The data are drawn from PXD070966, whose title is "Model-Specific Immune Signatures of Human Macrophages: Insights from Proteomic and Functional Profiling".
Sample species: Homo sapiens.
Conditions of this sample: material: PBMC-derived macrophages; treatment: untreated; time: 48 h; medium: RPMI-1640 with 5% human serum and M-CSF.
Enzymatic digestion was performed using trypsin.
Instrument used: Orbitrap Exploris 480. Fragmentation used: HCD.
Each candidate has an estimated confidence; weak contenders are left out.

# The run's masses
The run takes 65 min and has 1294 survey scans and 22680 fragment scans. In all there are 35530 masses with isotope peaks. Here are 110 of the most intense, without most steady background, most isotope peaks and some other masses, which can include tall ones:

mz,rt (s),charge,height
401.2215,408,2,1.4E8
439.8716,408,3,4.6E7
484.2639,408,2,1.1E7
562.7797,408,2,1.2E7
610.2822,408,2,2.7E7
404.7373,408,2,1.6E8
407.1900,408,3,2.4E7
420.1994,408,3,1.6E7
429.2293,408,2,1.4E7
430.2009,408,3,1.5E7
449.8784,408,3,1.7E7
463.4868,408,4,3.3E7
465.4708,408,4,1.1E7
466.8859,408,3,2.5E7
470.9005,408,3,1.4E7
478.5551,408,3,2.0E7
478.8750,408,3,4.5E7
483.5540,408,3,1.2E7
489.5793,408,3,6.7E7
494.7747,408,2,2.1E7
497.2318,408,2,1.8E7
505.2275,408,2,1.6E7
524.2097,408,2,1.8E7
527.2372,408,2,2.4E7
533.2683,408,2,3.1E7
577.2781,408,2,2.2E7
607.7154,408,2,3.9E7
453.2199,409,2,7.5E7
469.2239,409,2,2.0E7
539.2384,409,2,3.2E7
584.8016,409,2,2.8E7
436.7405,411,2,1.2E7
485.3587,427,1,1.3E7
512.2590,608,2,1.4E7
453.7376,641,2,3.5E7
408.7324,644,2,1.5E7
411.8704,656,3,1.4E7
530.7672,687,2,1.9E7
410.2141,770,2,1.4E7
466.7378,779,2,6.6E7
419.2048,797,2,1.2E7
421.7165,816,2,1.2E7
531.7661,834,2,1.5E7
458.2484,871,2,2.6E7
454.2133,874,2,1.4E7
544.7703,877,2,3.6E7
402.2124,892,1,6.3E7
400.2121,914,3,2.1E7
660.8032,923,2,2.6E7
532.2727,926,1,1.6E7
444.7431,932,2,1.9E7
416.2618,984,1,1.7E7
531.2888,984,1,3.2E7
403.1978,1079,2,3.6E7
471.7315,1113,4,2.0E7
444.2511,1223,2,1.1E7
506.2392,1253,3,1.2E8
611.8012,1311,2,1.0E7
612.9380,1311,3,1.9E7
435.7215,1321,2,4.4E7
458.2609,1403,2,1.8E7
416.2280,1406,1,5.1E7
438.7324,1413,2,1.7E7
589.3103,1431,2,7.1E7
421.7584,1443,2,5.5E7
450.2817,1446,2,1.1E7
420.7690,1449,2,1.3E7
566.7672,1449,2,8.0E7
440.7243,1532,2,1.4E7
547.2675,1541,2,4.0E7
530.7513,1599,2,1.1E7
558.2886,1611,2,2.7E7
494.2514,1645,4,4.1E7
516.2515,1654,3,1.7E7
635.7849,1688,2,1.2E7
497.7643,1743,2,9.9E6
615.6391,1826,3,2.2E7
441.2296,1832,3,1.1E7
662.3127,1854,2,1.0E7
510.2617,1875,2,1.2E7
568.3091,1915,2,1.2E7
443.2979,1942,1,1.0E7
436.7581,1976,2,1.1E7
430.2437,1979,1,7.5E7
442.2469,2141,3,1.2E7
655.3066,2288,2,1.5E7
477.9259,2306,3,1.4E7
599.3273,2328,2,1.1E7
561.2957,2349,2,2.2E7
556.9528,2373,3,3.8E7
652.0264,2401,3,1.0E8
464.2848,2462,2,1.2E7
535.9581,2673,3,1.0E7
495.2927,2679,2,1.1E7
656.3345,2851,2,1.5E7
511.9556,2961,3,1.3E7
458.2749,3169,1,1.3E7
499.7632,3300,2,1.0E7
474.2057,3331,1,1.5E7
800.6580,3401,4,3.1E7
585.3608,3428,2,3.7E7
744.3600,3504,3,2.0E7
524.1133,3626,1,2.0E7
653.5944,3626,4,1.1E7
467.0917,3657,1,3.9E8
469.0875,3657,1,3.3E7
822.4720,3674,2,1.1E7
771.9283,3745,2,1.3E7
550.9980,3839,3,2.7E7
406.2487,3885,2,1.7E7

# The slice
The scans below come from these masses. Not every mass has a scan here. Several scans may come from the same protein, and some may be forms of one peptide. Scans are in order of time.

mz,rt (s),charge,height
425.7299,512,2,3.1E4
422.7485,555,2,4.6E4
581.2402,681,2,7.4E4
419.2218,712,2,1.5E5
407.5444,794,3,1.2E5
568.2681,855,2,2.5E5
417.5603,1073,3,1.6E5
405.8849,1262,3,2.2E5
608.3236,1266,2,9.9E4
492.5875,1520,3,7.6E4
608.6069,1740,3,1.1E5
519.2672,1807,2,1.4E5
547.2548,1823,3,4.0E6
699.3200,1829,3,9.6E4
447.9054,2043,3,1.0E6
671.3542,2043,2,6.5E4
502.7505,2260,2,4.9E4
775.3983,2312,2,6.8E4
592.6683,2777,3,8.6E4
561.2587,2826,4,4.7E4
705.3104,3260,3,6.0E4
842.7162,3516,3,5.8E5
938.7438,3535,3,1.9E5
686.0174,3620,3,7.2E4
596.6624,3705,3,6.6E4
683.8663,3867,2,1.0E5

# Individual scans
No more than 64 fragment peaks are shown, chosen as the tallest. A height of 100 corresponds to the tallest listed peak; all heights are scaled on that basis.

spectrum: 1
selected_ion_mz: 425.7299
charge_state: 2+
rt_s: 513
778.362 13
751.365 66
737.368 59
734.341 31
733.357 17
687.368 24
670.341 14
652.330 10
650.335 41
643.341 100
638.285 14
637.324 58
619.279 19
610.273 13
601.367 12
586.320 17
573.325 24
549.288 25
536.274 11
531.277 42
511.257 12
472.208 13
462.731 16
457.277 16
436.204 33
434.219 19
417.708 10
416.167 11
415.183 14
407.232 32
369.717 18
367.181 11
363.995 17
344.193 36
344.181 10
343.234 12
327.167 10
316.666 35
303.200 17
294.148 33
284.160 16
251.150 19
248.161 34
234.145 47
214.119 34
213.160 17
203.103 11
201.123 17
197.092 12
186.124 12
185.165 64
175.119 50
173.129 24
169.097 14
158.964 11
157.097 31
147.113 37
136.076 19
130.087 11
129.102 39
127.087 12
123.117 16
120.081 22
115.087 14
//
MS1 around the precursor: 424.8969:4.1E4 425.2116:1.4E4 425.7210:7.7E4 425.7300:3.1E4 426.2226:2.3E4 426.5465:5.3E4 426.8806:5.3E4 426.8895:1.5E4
Rank 1: LSTISDSK
Estimated confidence: 99%
Could also be: none
From: Melanoregulin (MREG, Q8N565)
Fragment assignments: y1-H2O 129.102, y1-NH3 130.087, y1 147.113, a2 173.129, b2 201.123, y2 234.145, b3-H2O 284.160, y6-H2O++ 316.666, y4 436.204, y5-H2O 531.277, y5 549.288, y6 650.335, y7 737.368

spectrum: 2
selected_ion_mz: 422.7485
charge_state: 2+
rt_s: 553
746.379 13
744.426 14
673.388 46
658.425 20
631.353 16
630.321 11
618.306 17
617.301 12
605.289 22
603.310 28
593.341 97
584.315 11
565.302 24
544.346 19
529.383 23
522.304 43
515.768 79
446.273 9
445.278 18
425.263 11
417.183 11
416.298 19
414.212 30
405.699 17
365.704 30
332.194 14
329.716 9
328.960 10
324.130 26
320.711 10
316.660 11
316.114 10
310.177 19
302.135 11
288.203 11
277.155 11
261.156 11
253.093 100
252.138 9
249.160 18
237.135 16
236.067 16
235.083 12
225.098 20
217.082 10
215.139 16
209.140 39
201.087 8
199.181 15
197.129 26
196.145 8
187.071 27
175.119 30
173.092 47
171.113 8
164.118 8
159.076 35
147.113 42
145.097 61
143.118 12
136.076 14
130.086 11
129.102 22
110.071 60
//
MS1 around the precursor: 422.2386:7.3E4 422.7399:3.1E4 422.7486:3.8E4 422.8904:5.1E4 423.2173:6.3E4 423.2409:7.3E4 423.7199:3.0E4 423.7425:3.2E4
Rank 1: DAEILRK
Estimated confidence: 90%
Could also be: none
From: Annexin A7 (ANXA7, P20073)
Fragment assignments: y1-H2O 129.102, y1-NH3 130.086, y1 147.113, a2 159.076, b2 187.071, b3 316.114, y5-H2O++ 320.711, y5++ 329.716, y3 416.298, y4 529.383, y5 658.425

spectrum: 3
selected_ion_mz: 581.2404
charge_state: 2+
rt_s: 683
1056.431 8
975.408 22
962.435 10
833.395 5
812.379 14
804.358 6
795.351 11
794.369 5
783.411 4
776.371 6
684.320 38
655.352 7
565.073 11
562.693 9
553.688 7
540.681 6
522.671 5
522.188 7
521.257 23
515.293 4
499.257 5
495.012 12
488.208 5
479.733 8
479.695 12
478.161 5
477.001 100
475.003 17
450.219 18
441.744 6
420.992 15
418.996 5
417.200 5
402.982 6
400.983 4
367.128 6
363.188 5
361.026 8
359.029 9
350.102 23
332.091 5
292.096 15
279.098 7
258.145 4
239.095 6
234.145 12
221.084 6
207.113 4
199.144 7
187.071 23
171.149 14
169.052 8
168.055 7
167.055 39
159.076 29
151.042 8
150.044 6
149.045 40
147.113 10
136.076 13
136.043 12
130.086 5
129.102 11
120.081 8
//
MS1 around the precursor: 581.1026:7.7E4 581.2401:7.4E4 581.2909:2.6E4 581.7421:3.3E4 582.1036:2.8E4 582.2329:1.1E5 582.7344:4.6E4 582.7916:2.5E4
Rank 1: DAM[Dioxidation]QYASESK
Estimated confidence: 90%
Could also be: none
From: Clathrin heavy chain 1 (CLTC, Q00610)
Fragment assignments: y1-H2O 129.102, y1-NH3 130.086, imm Y 136.076, y1 147.113, a2 159.076, b2 187.071, y2 234.145, b3-H2O 332.091, b3 350.102, y3 363.188, y4 450.219, b4 478.161, y8-NH3++ 479.695, y8++ 488.208, y5 521.257, y6 684.320, y7-H2O 794.369, y7-NH3 795.351, y7 812.379, y8 975.408

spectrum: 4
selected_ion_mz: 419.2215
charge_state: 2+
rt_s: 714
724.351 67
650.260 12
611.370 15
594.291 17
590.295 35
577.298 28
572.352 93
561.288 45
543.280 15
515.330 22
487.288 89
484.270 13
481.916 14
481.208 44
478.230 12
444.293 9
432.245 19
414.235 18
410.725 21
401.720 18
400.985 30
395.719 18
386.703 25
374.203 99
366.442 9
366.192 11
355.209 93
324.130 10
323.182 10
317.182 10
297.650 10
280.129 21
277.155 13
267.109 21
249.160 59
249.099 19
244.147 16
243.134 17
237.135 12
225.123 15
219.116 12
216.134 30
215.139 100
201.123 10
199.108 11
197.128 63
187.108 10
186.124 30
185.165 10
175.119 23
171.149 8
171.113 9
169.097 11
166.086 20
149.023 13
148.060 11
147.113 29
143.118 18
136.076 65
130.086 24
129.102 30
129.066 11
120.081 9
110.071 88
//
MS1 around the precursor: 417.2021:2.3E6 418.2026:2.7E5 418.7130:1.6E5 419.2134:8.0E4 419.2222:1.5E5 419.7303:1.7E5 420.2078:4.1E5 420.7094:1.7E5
Rank 1: LYEDIGK
Estimated confidence: 90%
Could also be: none
From: Calcium/calmodulin-dependent protein kinase type II subunit beta (CAMK2B, Q13554)
Fragment assignments: y1-H2O 129.102, y1-NH3 130.086, imm Y 136.076, y1 147.113, y2-H2O 186.124, y2-NH3 187.108, a2 249.160, b2 277.155, y4-H2O 414.235, y4 432.245, y5-H2O 543.280, y5 561.288, y6 724.351

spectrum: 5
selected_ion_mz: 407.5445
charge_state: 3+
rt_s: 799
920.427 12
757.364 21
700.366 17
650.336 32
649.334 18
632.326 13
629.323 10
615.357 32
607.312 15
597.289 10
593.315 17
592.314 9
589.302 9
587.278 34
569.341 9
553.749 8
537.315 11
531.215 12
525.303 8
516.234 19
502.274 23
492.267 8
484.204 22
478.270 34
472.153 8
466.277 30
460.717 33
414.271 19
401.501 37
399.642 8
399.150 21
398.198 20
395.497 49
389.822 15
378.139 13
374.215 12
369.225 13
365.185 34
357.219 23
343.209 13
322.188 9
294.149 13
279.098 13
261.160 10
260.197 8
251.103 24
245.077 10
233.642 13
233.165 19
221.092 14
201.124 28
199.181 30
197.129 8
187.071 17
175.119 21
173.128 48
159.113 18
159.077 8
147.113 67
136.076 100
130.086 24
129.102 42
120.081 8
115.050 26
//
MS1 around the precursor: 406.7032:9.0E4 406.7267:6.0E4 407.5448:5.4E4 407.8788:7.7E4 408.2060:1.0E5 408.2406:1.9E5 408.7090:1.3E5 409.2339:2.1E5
Rank 1: QKEDLELAM[Oxidation]K
Estimated confidence: 90%
Could also be: none
Fragment assignments: b2-H2O++ 120.081, y1-H2O 129.102, y1-NH3 130.086, y1 147.113, y2 294.149, y3 365.185, y4-CH4SO 414.271, y4 478.270, b4-NH3 484.204, y5-H2O 589.302, b5-NH3 597.289, y5 607.312

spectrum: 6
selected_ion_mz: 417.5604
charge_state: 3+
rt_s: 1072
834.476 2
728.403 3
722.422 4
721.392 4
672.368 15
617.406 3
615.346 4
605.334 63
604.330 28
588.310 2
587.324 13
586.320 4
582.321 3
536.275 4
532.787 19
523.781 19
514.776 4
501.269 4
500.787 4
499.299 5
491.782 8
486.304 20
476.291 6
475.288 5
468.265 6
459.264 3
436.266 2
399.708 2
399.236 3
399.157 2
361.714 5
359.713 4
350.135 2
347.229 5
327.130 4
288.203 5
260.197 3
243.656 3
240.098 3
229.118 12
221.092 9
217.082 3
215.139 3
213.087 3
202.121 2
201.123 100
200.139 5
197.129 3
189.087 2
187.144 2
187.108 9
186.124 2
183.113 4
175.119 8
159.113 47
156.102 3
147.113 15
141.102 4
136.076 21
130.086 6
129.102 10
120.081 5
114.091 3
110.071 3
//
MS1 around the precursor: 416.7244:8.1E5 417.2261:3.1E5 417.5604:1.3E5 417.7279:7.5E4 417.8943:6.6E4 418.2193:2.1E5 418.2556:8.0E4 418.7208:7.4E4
Rank 1: SVETLK[Carbamidomethyl]EM[Oxidation]IK
Estimated confidence: 75%
Could also be: none
From: Pyruvate kinase PKM (PKM, P14618), if the peptide is right
Fragment assignments: y1-H2O 129.102, y1-NH3 130.086, y1 147.113, a2 159.113, b2 187.108, y2 260.197, y7-CH4SO++ 436.266, y7-H2O++ 459.264, y7++ 468.265, y8-CH4SO++ 500.787, y8-H2O++ 523.781, y8++ 532.787, y4 536.275, y9++ 582.321, y5 721.392, y6 834.476

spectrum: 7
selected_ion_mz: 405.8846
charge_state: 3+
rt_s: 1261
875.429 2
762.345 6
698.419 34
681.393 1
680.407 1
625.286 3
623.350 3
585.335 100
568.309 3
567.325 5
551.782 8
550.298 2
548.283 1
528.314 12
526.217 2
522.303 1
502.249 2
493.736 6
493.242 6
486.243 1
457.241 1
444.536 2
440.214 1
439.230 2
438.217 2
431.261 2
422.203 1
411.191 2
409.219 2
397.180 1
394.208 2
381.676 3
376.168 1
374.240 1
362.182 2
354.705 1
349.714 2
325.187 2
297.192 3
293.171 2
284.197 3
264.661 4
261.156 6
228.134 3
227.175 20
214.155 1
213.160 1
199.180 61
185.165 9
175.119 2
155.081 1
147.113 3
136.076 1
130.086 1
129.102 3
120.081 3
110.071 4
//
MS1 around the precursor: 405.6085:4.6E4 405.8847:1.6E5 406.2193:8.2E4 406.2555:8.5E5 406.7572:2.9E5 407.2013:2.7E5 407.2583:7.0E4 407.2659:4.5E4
Rank 1: LVQIHVDTM[Dioxidation]K
Estimated confidence: 90%
Could also be: none
From: Deoxynucleoside triphosphate triphosphohydrolase SAMHD1 (SAMHD1, Q9Y3Z3)
Fragment assignments: imm H 110.071, y1-H2O 129.102, y1-NH3 130.086, y1 147.113, a2 185.165, b2 213.160, y6++ 381.676, y3 411.191, y7++ 438.217, y8-H2O++ 493.242, y8-NH3++ 493.736, y8++ 502.249, y4 526.217, y9++ 551.782, y5 625.286, y6 762.345, y7 875.429

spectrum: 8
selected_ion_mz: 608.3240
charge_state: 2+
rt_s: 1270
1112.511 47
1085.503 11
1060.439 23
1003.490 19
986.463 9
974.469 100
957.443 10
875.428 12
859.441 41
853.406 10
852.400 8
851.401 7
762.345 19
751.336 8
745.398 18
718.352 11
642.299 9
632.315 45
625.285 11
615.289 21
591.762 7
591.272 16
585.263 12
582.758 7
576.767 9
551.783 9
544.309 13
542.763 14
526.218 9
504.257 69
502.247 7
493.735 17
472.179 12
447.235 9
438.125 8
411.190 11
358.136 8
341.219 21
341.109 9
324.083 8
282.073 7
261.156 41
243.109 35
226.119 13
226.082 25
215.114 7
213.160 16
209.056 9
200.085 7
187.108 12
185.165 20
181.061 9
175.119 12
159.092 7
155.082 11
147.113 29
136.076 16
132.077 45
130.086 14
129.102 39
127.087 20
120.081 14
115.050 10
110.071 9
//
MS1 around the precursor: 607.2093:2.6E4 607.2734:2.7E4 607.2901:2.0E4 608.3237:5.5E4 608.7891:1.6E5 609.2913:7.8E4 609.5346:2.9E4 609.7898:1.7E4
The same neutral mass as scan 7, in a different charge state and at about the same time. The peaks in common include that scan's y1, y3, y4, y5, y6, y7, y8++ and y9++.
Rank 1: LVQIHVDTM[Dioxidation]K
Estimated confidence: 90%
Could also be: none
From: Deoxynucleoside triphosphate triphosphohydrolase SAMHD1 (SAMHD1, Q9Y3Z3)
Fragment assignments: imm H 110.071, y1-H2O 129.102, y1-NH3 130.086, y1 147.113, a2 185.165, b2 213.160, b3 341.219, y3 411.190, y8-NH3++ 493.735, y8++ 502.247, y4 526.218, y9++ 551.783, y5 625.285, y6 762.345, y7 875.428, y8-NH3 986.463, y8 1003.490

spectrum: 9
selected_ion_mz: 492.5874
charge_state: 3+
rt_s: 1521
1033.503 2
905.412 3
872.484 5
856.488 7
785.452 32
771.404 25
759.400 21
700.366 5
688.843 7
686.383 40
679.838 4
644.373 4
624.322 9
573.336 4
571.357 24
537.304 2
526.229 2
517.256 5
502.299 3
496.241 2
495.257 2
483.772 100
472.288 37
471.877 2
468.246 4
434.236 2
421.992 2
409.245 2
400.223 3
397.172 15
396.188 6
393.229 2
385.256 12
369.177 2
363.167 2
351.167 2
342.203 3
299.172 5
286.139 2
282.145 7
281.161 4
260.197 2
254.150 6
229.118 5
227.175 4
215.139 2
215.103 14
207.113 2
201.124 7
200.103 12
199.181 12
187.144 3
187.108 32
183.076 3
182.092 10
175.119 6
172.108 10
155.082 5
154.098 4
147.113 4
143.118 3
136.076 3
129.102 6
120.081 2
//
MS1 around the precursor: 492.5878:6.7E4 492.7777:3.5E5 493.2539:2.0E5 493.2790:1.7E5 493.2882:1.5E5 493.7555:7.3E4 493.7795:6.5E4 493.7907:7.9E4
Rank 1: VETLKEEEEELK
Estimated confidence: 90%
Could also be: none
From: SH3 domain-binding protein 1 (SH3BP1, Q9Y3L3) (or a close relative)
Fragment assignments: y1-H2O 129.102, y1 147.113, a2 201.124, b2 229.118, y2 260.197, y8++ 517.256, y10++ 624.322, y11-H2O++ 679.838, y11++ 688.843, y7 905.412, y8 1033.503
Probable co-eluting peptide: ILDAAGANLK/2 at m/z 493.29, with b2 227.175, b3 342.203, y5 502.299, y6 573.336, y7 644.373, y8 759.400, y9 872.484

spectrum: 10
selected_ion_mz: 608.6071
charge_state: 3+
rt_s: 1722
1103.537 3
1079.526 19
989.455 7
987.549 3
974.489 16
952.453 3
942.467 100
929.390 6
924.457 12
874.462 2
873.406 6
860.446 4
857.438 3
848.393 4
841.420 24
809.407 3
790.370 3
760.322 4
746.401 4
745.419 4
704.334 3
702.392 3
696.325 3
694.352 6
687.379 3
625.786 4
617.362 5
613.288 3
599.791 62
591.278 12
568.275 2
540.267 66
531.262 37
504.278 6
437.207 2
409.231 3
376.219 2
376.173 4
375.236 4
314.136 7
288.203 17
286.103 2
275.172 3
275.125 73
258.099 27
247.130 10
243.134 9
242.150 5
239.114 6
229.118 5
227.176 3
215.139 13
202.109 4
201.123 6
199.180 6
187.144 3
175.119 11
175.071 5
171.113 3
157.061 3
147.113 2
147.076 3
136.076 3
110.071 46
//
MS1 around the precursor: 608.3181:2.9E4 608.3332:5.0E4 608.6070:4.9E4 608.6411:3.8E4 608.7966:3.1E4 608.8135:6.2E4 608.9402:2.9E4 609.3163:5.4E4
Rank 1: SSENGVDYVIM[Oxidation]GM[Oxidation]PHR
Estimated confidence: 90%
Could also be: none
From: 2-oxoglutarate dehydrogenase complex component E1 (OGDH, Q02218)
Fragment assignments: imm H 110.071, imm Y 136.076, a2 147.076, b2-H2O 157.061, b2 175.071, y1 175.119, b3-H2O 286.103, y3 409.231, y7++ 437.207, y9++ 568.275, y5 613.288, y10++ 625.786, y6-CH4SO 696.325, y6 760.322, y7-CH4SO 809.407, y7 873.406
Probable co-eluting peptide: LENDQIESLR/2 at m/z 608.81, with b2 243.134, y2 288.203, y3 375.236, y4 504.278, y5 617.362, y6 745.419, y7 860.446, y8 974.489, y9 1103.537

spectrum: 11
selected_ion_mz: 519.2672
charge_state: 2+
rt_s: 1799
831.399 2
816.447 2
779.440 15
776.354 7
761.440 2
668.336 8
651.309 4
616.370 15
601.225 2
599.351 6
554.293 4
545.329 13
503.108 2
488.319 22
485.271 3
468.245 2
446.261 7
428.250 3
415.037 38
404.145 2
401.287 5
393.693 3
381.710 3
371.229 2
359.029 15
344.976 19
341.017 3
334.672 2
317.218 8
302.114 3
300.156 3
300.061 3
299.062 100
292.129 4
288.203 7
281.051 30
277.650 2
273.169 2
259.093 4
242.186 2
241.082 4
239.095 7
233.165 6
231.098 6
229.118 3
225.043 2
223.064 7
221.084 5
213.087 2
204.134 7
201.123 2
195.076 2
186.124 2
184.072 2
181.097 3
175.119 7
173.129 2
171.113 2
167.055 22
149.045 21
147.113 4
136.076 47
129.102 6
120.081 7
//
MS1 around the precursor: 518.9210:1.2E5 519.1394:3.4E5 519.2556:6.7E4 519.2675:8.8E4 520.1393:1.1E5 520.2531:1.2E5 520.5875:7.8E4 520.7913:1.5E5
Rank 1: EEYQSLIR
Estimated confidence: 99%
Could also be: none
From: Ubiquitin-fold modifier-conjugating enzyme 1 (UFC1, Q9Y3C8)
Fragment assignments: imm Y 136.076, y1 175.119, a2 231.098, b2-H2O 241.082, b2 259.093, y2 288.203, y6-NH3++ 381.710, y3 401.287, b3-H2O 404.145, y4 488.319, y5-NH3 599.351, y6 779.440

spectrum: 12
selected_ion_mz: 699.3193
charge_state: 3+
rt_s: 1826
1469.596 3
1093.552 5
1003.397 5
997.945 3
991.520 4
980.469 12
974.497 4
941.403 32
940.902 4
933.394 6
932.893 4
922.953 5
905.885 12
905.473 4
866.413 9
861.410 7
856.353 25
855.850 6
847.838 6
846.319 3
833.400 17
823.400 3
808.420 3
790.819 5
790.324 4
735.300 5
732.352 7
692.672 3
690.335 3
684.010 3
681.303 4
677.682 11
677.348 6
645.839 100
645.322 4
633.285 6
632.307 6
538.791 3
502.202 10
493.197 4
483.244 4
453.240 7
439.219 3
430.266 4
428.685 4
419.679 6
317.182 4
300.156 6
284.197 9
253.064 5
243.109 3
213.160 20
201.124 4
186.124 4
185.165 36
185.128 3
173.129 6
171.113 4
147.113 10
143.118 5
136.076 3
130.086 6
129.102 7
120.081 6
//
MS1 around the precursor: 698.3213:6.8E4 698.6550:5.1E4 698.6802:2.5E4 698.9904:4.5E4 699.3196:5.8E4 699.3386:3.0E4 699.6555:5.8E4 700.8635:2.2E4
Rank 1: M[Oxidation]HSPQTSAM[Oxidation]LFTVDNEAGK
Estimated confidence: 90%
Could also be: none
From: Alanine--tRNA ligase, cytoplasmic (AARS1, P49588)
Fragment assignments: imm F 120.081, y1-H2O 129.102, y1-NH3 130.086, y1 147.113, y2-H2O 186.124, b8-H2O++ 419.679, b8++ 428.685, b9-H2O++ 493.197, b9++ 502.202, y6 633.285, y7 732.352, y8 833.400, y9 980.469, b9 1003.397, y10 1093.552

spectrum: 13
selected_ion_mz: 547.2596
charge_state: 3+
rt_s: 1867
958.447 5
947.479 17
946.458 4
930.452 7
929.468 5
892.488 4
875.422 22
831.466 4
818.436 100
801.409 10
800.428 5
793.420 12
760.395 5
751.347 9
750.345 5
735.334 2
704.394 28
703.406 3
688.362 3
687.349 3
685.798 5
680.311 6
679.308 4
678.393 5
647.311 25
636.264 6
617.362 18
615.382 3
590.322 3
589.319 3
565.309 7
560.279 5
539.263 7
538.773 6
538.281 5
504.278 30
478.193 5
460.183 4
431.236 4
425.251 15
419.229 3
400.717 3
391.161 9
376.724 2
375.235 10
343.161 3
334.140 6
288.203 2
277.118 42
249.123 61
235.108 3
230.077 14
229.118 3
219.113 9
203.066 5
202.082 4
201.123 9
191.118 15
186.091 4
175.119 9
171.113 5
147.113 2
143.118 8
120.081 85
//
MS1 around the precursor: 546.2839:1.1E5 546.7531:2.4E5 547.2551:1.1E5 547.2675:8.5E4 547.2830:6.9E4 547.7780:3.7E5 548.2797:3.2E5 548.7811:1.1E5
Rank 1: GLVVDM[Oxidation]DGFEEERK
Estimated confidence: 90%
Could also be: none
From: Alanine--tRNA ligase, cytoplasmic (AARS1, P49588)
Fragment assignments: imm F 120.081, a2 143.118, y1 147.113, b2 171.113, y10++ 636.264, y11++ 685.798, y12++ 735.334

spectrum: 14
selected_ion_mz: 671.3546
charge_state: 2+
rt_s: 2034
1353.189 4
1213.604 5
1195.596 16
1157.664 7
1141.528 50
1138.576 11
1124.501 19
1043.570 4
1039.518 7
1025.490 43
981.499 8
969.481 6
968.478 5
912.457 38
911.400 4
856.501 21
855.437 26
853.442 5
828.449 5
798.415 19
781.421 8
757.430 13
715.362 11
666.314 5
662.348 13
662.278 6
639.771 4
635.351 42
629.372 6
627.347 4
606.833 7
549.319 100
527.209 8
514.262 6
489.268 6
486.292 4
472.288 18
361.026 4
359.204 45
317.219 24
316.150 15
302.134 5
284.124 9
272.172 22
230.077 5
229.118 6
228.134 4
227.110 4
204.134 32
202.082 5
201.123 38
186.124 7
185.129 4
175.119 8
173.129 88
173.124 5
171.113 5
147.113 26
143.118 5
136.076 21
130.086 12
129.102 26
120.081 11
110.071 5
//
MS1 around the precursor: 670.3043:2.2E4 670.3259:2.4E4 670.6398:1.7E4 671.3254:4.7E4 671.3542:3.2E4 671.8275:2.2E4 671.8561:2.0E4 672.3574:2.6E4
Rank 1: EDLRLPEGDLGK
Estimated confidence: 99%
Could also be: none
From: Eukaryotic translation initiation factor 5A-1 (EIF5A, P63241) (or a close relative)
Fragment assignments: y1-H2O 129.102, y1-NH3 130.086, y1 147.113, y2-H2O 186.124, y2 204.134, internal PEG 284.124, y3 317.219, y5 489.268, b4 514.262, y10++ 549.319, y11++ 606.833, b5 627.347, p-H2O++ 662.348, y7 715.362, y8 828.449, b7 853.442, b9 1025.490, b10 1138.576, b11 1195.596

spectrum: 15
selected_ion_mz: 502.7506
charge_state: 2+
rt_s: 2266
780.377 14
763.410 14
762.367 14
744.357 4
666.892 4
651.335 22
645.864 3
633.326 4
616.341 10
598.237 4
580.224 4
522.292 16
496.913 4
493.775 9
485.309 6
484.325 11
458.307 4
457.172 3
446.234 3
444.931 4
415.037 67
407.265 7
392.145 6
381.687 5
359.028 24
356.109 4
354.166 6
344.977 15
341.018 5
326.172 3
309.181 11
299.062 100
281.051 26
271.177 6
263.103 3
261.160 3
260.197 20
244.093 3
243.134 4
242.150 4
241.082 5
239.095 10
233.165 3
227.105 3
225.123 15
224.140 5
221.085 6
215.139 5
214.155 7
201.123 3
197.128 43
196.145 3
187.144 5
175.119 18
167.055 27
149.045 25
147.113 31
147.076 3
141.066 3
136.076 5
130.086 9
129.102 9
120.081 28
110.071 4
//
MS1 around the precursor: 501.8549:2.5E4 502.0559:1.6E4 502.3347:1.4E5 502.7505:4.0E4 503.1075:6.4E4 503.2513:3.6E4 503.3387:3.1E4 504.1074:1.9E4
Rank 1: [Gln->pyro-Glu]-QELEDFIK
Estimated confidence: 99%
Could also be: none
From: Rab GTPase-binding effector protein 1 (RABEP1, Q15276)
Fragment assignments: imm F 120.081, y1-H2O 129.102, y1-NH3 130.086, y1 147.113, b2 241.082, y2 260.197, y5++ 326.172, b3 354.166, internal EDF 392.145, y3 407.265, y4 522.292, b5-H2O 580.224, b5 598.237, y5-H2O 633.326, y5 651.335

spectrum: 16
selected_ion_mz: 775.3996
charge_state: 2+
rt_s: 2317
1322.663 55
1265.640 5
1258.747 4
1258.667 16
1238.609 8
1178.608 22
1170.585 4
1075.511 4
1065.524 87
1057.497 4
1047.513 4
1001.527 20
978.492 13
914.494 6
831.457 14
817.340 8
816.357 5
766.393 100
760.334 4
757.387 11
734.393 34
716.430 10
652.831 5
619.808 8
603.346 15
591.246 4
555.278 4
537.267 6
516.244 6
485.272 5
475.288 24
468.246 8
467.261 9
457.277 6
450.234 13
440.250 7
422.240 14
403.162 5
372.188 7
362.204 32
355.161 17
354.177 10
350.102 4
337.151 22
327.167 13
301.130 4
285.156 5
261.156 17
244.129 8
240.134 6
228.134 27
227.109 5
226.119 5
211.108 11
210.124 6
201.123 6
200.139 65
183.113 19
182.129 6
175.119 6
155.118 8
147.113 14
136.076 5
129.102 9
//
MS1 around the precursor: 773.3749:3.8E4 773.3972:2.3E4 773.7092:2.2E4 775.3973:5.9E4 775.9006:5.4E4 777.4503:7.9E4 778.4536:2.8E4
Rank 1: QVGSISM[Oxidation]DLQLTNK
Estimated confidence: 99%
Could also be: none
From: AP-1 complex subunit beta-1 (AP1B1, Q10567)
Fragment assignments: y1-H2O 129.102, y1 147.113, internal SI-H2O 183.113, a2 200.139, internal SI 201.123, b2-H2O 210.124, b2-NH3 211.108, b2 228.134, y2-NH3 244.129, y2 261.156, b3 285.156, internal SM[Oxidation]D 350.102, b4-H2O 354.177, b4-NH3 355.161, y3 362.204, b4 372.188, y4-H2O 457.277, b5-H2O 467.261, b5-NH3 468.246, y4 475.288, b5 485.272, b6-NH3 555.278, y5 603.346, y12-H2O++ 652.831, y6 716.430, p-H2O++ 766.393, b8-H2O 816.357, b8-NH3 817.340, y7 831.457, y8-CH4SO 914.494, y8 978.492, y9-CH4SO 1001.527, y9-H2O 1047.513, b10-H2O 1057.497, y9 1065.524, b10 1075.511, b11-H2O 1170.585, y10 1178.608, y12-CH4SO 1258.667, y11 1265.640, y12 1322.663

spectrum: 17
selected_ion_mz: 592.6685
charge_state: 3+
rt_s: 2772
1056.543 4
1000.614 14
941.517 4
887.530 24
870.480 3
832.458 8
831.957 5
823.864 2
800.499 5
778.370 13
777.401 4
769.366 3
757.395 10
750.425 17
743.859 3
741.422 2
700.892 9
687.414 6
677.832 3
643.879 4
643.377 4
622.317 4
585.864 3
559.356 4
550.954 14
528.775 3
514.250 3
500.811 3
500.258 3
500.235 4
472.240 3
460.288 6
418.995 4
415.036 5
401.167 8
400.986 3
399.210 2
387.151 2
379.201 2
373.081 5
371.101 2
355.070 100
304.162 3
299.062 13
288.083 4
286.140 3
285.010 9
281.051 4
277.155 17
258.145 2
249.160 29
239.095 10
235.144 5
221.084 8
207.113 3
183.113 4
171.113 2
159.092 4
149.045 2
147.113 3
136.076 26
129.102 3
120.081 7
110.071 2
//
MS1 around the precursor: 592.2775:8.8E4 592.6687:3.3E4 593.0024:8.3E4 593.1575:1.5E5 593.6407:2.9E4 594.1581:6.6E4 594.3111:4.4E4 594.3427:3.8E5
Rank 1: IYVDDGLISLQVK[Carbamidomethyl]QK
Estimated confidence: 75%
Could also be: none
From: Pyruvate kinase PKM (PKM, P14618), if the peptide is right
Fragment assignments: y1-H2O 129.102, imm Y 136.076, y1 147.113, a2 249.160, y2-NH3 258.145, b2 277.155, internal DGL 286.140, internal DDG 288.083, internal VDDG 387.151, internal DDGL 401.167, y3 460.288, y8++ 500.811, y4 559.356, y10++ 585.864, y11++ 643.377, y11++ isotope 643.879, y5 687.414, y12++ 700.892, y13-H2O++ 741.422, y13++ 750.425, y6 800.499, y14++ 831.957, y14++ isotope 832.458, y7 887.530, y8 1000.614

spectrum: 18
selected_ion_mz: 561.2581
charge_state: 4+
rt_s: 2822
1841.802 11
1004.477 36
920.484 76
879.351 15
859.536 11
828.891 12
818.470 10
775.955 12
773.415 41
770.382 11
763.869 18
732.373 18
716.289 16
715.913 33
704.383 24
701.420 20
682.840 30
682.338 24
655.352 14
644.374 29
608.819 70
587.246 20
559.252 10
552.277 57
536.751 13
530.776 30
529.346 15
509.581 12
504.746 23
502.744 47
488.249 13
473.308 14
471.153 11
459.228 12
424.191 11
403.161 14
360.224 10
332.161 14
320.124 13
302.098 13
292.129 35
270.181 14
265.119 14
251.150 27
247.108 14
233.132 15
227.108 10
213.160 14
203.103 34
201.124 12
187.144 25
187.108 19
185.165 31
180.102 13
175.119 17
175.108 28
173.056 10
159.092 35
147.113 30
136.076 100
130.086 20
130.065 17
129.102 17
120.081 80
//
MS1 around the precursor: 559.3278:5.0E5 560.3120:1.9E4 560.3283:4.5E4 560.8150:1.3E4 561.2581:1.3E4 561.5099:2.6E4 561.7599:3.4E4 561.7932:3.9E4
Rank 1: WGDEVEYM[Oxidation]LVSFDHENKK
Estimated confidence: 99%
Could also be: none
From: Glutamate--cysteine ligase catalytic subunit (GCLC, P48506)
Fragment assignments: imm F 120.081, y1-H2O 129.102, y1-NH3 130.086, imm Y 136.076, y1 147.113, imm W 159.092, internal GD 173.056, internal LV-CO 185.165, internal VS 187.108, internal LV 213.160, internal GDE 302.098, internal YM[Oxidation]L 424.191, y7++ 459.228, y8++ 502.744, y12+++ 509.581, y9++ 552.277, a5 559.252, b5 587.246, y10++ 608.819, y5 655.352, y11++ 682.338, y11++ isotope 682.840, b6 716.289, y12++ 763.869, y6 770.382, b7 879.351, y8 1004.477
Probable co-eluting peptide: TTFEDLIQR/2 at m/z 561.79, with y1 175.119, b2 203.103, y4 529.346, y5 644.374, y6 773.415, y7 920.484

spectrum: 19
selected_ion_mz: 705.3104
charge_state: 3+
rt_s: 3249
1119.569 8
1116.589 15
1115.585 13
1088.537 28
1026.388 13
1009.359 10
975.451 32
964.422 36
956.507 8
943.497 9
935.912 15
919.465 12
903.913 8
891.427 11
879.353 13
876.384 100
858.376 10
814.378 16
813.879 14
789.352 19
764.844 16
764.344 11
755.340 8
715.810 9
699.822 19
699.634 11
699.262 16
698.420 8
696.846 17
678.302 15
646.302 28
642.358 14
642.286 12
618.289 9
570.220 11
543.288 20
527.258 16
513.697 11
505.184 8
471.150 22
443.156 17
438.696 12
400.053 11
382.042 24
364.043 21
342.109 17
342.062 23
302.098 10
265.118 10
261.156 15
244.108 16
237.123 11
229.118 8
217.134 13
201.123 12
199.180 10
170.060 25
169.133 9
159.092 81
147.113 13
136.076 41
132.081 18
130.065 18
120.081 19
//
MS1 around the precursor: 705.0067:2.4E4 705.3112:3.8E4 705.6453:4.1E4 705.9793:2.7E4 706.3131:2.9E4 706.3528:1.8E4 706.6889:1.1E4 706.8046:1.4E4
Against scan 18, the neutral mass is about 128.09 Da lighter. The peaks in common include scan 18's b7 and y1. Shifted by that mass, divided by the ion's charge: that scan's y5 to 527.258 (y4 here), y6 to 642.286 (y5 here), y8 to 876.384 (y7 here), y8++ to 438.696 (y7++ here), y11++ to 618.289 (y10++ here).
Rank 1: WGDEVEYM[Oxidation]LVSFDHENK
Estimated confidence: 99%
Could also be: none
From: Glutamate--cysteine ligase catalytic subunit (GCLC, P48506)
Fragment assignments: imm F 120.081, imm Y 136.076, y1 147.113, imm W 159.092, internal EV-CO 201.123, internal EV 229.118, b2 244.108, y2 261.156, internal GDE 302.098, y7++ 438.696, y4 527.258, y10++ 618.289, y5 642.286, p-NH3+++ 699.634, y11++ 699.822, y12-H2O++ 755.340, y12++ 764.344, y12++ isotope 764.844, y6 789.352, y13++ 813.879, y13++ isotope 814.378, y7-H2O 858.376, y7 876.384, b7 879.353, y15-CH4SO++ 903.913, y15++ 935.912, y16++ 964.422, y8 975.451, b8 1026.388, y9 1088.537

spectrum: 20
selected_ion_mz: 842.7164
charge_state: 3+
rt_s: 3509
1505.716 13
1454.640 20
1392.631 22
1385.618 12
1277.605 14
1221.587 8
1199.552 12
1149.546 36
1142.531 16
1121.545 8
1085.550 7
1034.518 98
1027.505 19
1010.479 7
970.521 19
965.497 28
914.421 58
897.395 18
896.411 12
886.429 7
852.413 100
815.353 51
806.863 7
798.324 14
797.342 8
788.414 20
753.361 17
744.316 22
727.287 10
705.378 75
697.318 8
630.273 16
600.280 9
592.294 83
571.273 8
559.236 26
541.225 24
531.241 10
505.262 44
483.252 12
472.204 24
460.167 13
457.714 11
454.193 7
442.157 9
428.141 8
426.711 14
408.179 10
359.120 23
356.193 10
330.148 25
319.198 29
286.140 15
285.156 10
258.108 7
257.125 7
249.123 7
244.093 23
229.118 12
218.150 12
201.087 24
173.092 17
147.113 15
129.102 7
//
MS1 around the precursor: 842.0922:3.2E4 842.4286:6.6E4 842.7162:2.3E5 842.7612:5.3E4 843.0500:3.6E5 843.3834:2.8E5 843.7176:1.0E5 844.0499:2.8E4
Rank 1: AEGSDVANAVLDGADC[Carbamidomethyl]IM[Dioxidation]LSGETAK
Estimated confidence: 90%
Could also be: none
From: Pyruvate kinase PKM (PKM, P14618)
Fragment assignments: y1-H2O 129.102, y1 147.113, a2 173.092, b2 201.087, y2 218.150, internal LD 229.118, internal DGA 244.093, internal ANA 257.125, b3 258.108, internal VAN 285.156, internal DVA 286.140, y3 319.198, internal VANA 356.193, internal DGAD 359.120, b5-H2O 442.157, b5 460.167, y5 505.262, a6 531.241, b6-H2O 541.225, b6 559.236, y6 592.294, b7 630.273, y7 705.378, b8-NH3 727.287, b8 744.316, b9-H2O 797.342, b9-NH3 798.324, y15++ 806.863, b9 815.353, a10 886.429, b10-H2O 896.411, b10-NH3 897.395, b10 914.421, b11-NH3 1010.479, b11 1027.505, b12 1142.531, b13 1199.552, b15 1385.618

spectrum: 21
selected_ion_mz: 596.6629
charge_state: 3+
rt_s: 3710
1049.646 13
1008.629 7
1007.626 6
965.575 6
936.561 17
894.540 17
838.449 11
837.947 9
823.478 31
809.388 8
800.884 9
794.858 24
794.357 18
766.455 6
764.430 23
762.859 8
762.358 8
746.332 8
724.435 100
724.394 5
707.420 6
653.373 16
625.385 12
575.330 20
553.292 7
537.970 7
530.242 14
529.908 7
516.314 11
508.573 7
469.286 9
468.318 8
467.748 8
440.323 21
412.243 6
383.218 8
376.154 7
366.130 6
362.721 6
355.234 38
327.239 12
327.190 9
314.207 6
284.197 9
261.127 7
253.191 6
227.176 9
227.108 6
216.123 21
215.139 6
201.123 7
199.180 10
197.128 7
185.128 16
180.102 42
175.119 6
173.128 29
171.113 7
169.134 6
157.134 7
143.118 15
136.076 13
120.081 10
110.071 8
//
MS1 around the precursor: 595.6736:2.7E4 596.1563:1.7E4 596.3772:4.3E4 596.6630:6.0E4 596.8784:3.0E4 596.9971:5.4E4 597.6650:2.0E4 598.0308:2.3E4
Rank 1: IM[Oxidation]DYSLLLGIHDIIR
Estimated confidence: 99%
Could also be: none
From: Phosphatidylinositol 5-phosphate 4-kinase type-2 gamma (PIP4K2C, Q8TBX8)
Fragment assignments: imm H 110.071, imm Y 136.076, y1 175.119, b2-CH4SO 197.128, b2 261.127, internal LLG 284.197, internal SLL 314.207, y5++ 327.190, internal DYS 366.130, b3 376.154, y7++ 412.243, y4 516.314, p-CH4SO+++ 575.330, y11++ 625.385, y5 653.373, y13++ 764.430, y6 766.455, y7 823.478, y14++ 837.947, y14++ isotope 838.449, y8 936.561, y9 1049.646

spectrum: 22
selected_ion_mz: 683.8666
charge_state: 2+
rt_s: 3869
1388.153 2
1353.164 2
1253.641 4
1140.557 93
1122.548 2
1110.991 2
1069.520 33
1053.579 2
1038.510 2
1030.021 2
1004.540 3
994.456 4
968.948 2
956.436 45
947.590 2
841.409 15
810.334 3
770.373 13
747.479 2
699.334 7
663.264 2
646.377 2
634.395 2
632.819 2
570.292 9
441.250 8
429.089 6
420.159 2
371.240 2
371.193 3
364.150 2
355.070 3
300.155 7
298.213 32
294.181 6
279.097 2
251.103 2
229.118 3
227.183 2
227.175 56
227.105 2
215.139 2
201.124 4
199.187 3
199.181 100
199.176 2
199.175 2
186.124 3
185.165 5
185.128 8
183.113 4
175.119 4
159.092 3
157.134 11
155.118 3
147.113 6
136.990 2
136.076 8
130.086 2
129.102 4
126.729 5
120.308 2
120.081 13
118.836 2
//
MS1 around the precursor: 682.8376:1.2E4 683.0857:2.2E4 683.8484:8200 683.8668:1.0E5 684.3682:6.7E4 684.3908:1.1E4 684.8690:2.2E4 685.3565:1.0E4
Rank 1: LIALDAAEEFFK
Estimated confidence: 99%
Could also be: none
From: Melanoregulin (MREG, Q8N565)
Fragment assignments: imm F 120.081, y1-H2O 129.102, y1-NH3 130.086, y1 147.113, internal IA-CO 157.134, internal IA 185.128, a2 199.181, internal LD-CO 201.124, b2 227.175, internal LD 229.118, y2 294.181, b3 298.213, internal ALD 300.155, internal ALDA 371.193, y3 441.250, y4 570.292, y5 699.334, y6 770.373, y7 841.409, y8 956.436, y9 1069.520, y10-H2O 1122.548, y10 1140.557, y11 1253.641

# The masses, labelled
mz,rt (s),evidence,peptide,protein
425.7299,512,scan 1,LSTISDSK,MREG
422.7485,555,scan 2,DAEILRK,ANXA7
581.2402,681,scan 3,DAM[Dioxidation]QYASESK,CLTC
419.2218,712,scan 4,LYEDIGK,CAMK2B
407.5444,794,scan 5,QKEDLELAM[Oxidation]K,-
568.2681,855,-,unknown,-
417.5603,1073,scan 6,SVETLK[Carbamidomethyl]EM[Oxidation]IK (uncertain),"PKM, if the peptide is right"
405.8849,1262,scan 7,LVQIHVDTM[Dioxidation]K,SAMHD1
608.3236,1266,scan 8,LVQIHVDTM[Dioxidation]K,SAMHD1
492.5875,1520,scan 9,VETLKEEEEELK,SH3BP1 (or a close relative)
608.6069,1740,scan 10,SSENGVDYVIM[Oxidation]GM[Oxidation]PHR,OGDH
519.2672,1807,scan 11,EEYQSLIR,UFC1
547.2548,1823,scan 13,GLVVDM[Oxidation]DGFEEERK,AARS1
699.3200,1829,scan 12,M[Oxidation]HSPQTSAM[Oxidation]LFTVDNEAGK,AARS1
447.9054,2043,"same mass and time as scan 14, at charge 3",EDLRLPEGDLGK,EIF5A (or a close relative)
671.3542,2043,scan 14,EDLRLPEGDLGK,EIF5A (or a close relative)
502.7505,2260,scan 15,[Gln->pyro-Glu]-QELEDFIK,RABEP1
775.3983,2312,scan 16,QVGSISM[Oxidation]DLQLTNK,AP1B1
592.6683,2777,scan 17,IYVDDGLISLQVK[Carbamidomethyl]QK (uncertain),"PKM, if the peptide is right"
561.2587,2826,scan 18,WGDEVEYM[Oxidation]LVSFDHENKK,GCLC
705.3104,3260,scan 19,WGDEVEYM[Oxidation]LVSFDHENK,GCLC
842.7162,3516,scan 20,AEGSDVANAVLDGADC[Carbamidomethyl]IM[Dioxidation]LSGETAK,PKM
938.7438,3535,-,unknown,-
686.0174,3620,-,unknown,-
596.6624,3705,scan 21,IM[Oxidation]DYSLLLGIHDIIR,PIP4K2C
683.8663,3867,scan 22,LIALDAAEEFFK,MREG

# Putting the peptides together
- Scans 1 and 22: 2 peptides of Melanoregulin (MREG, Q8N565). These scans cover residues 130-137 and 173-184 of its 214 residues.
- Scans 12 and 13: 2 peptides of Alanine--tRNA ligase, cytoplasmic (AARS1, P49588). These scans cover residues 433-446 and 880-898 of its 968 residues.
- Scans 18 and 19: 2 peptides of Glutamate--cysteine ligase catalytic subunit (GCLC, P48506). These scans cover residues 47-64 of its 637 residues.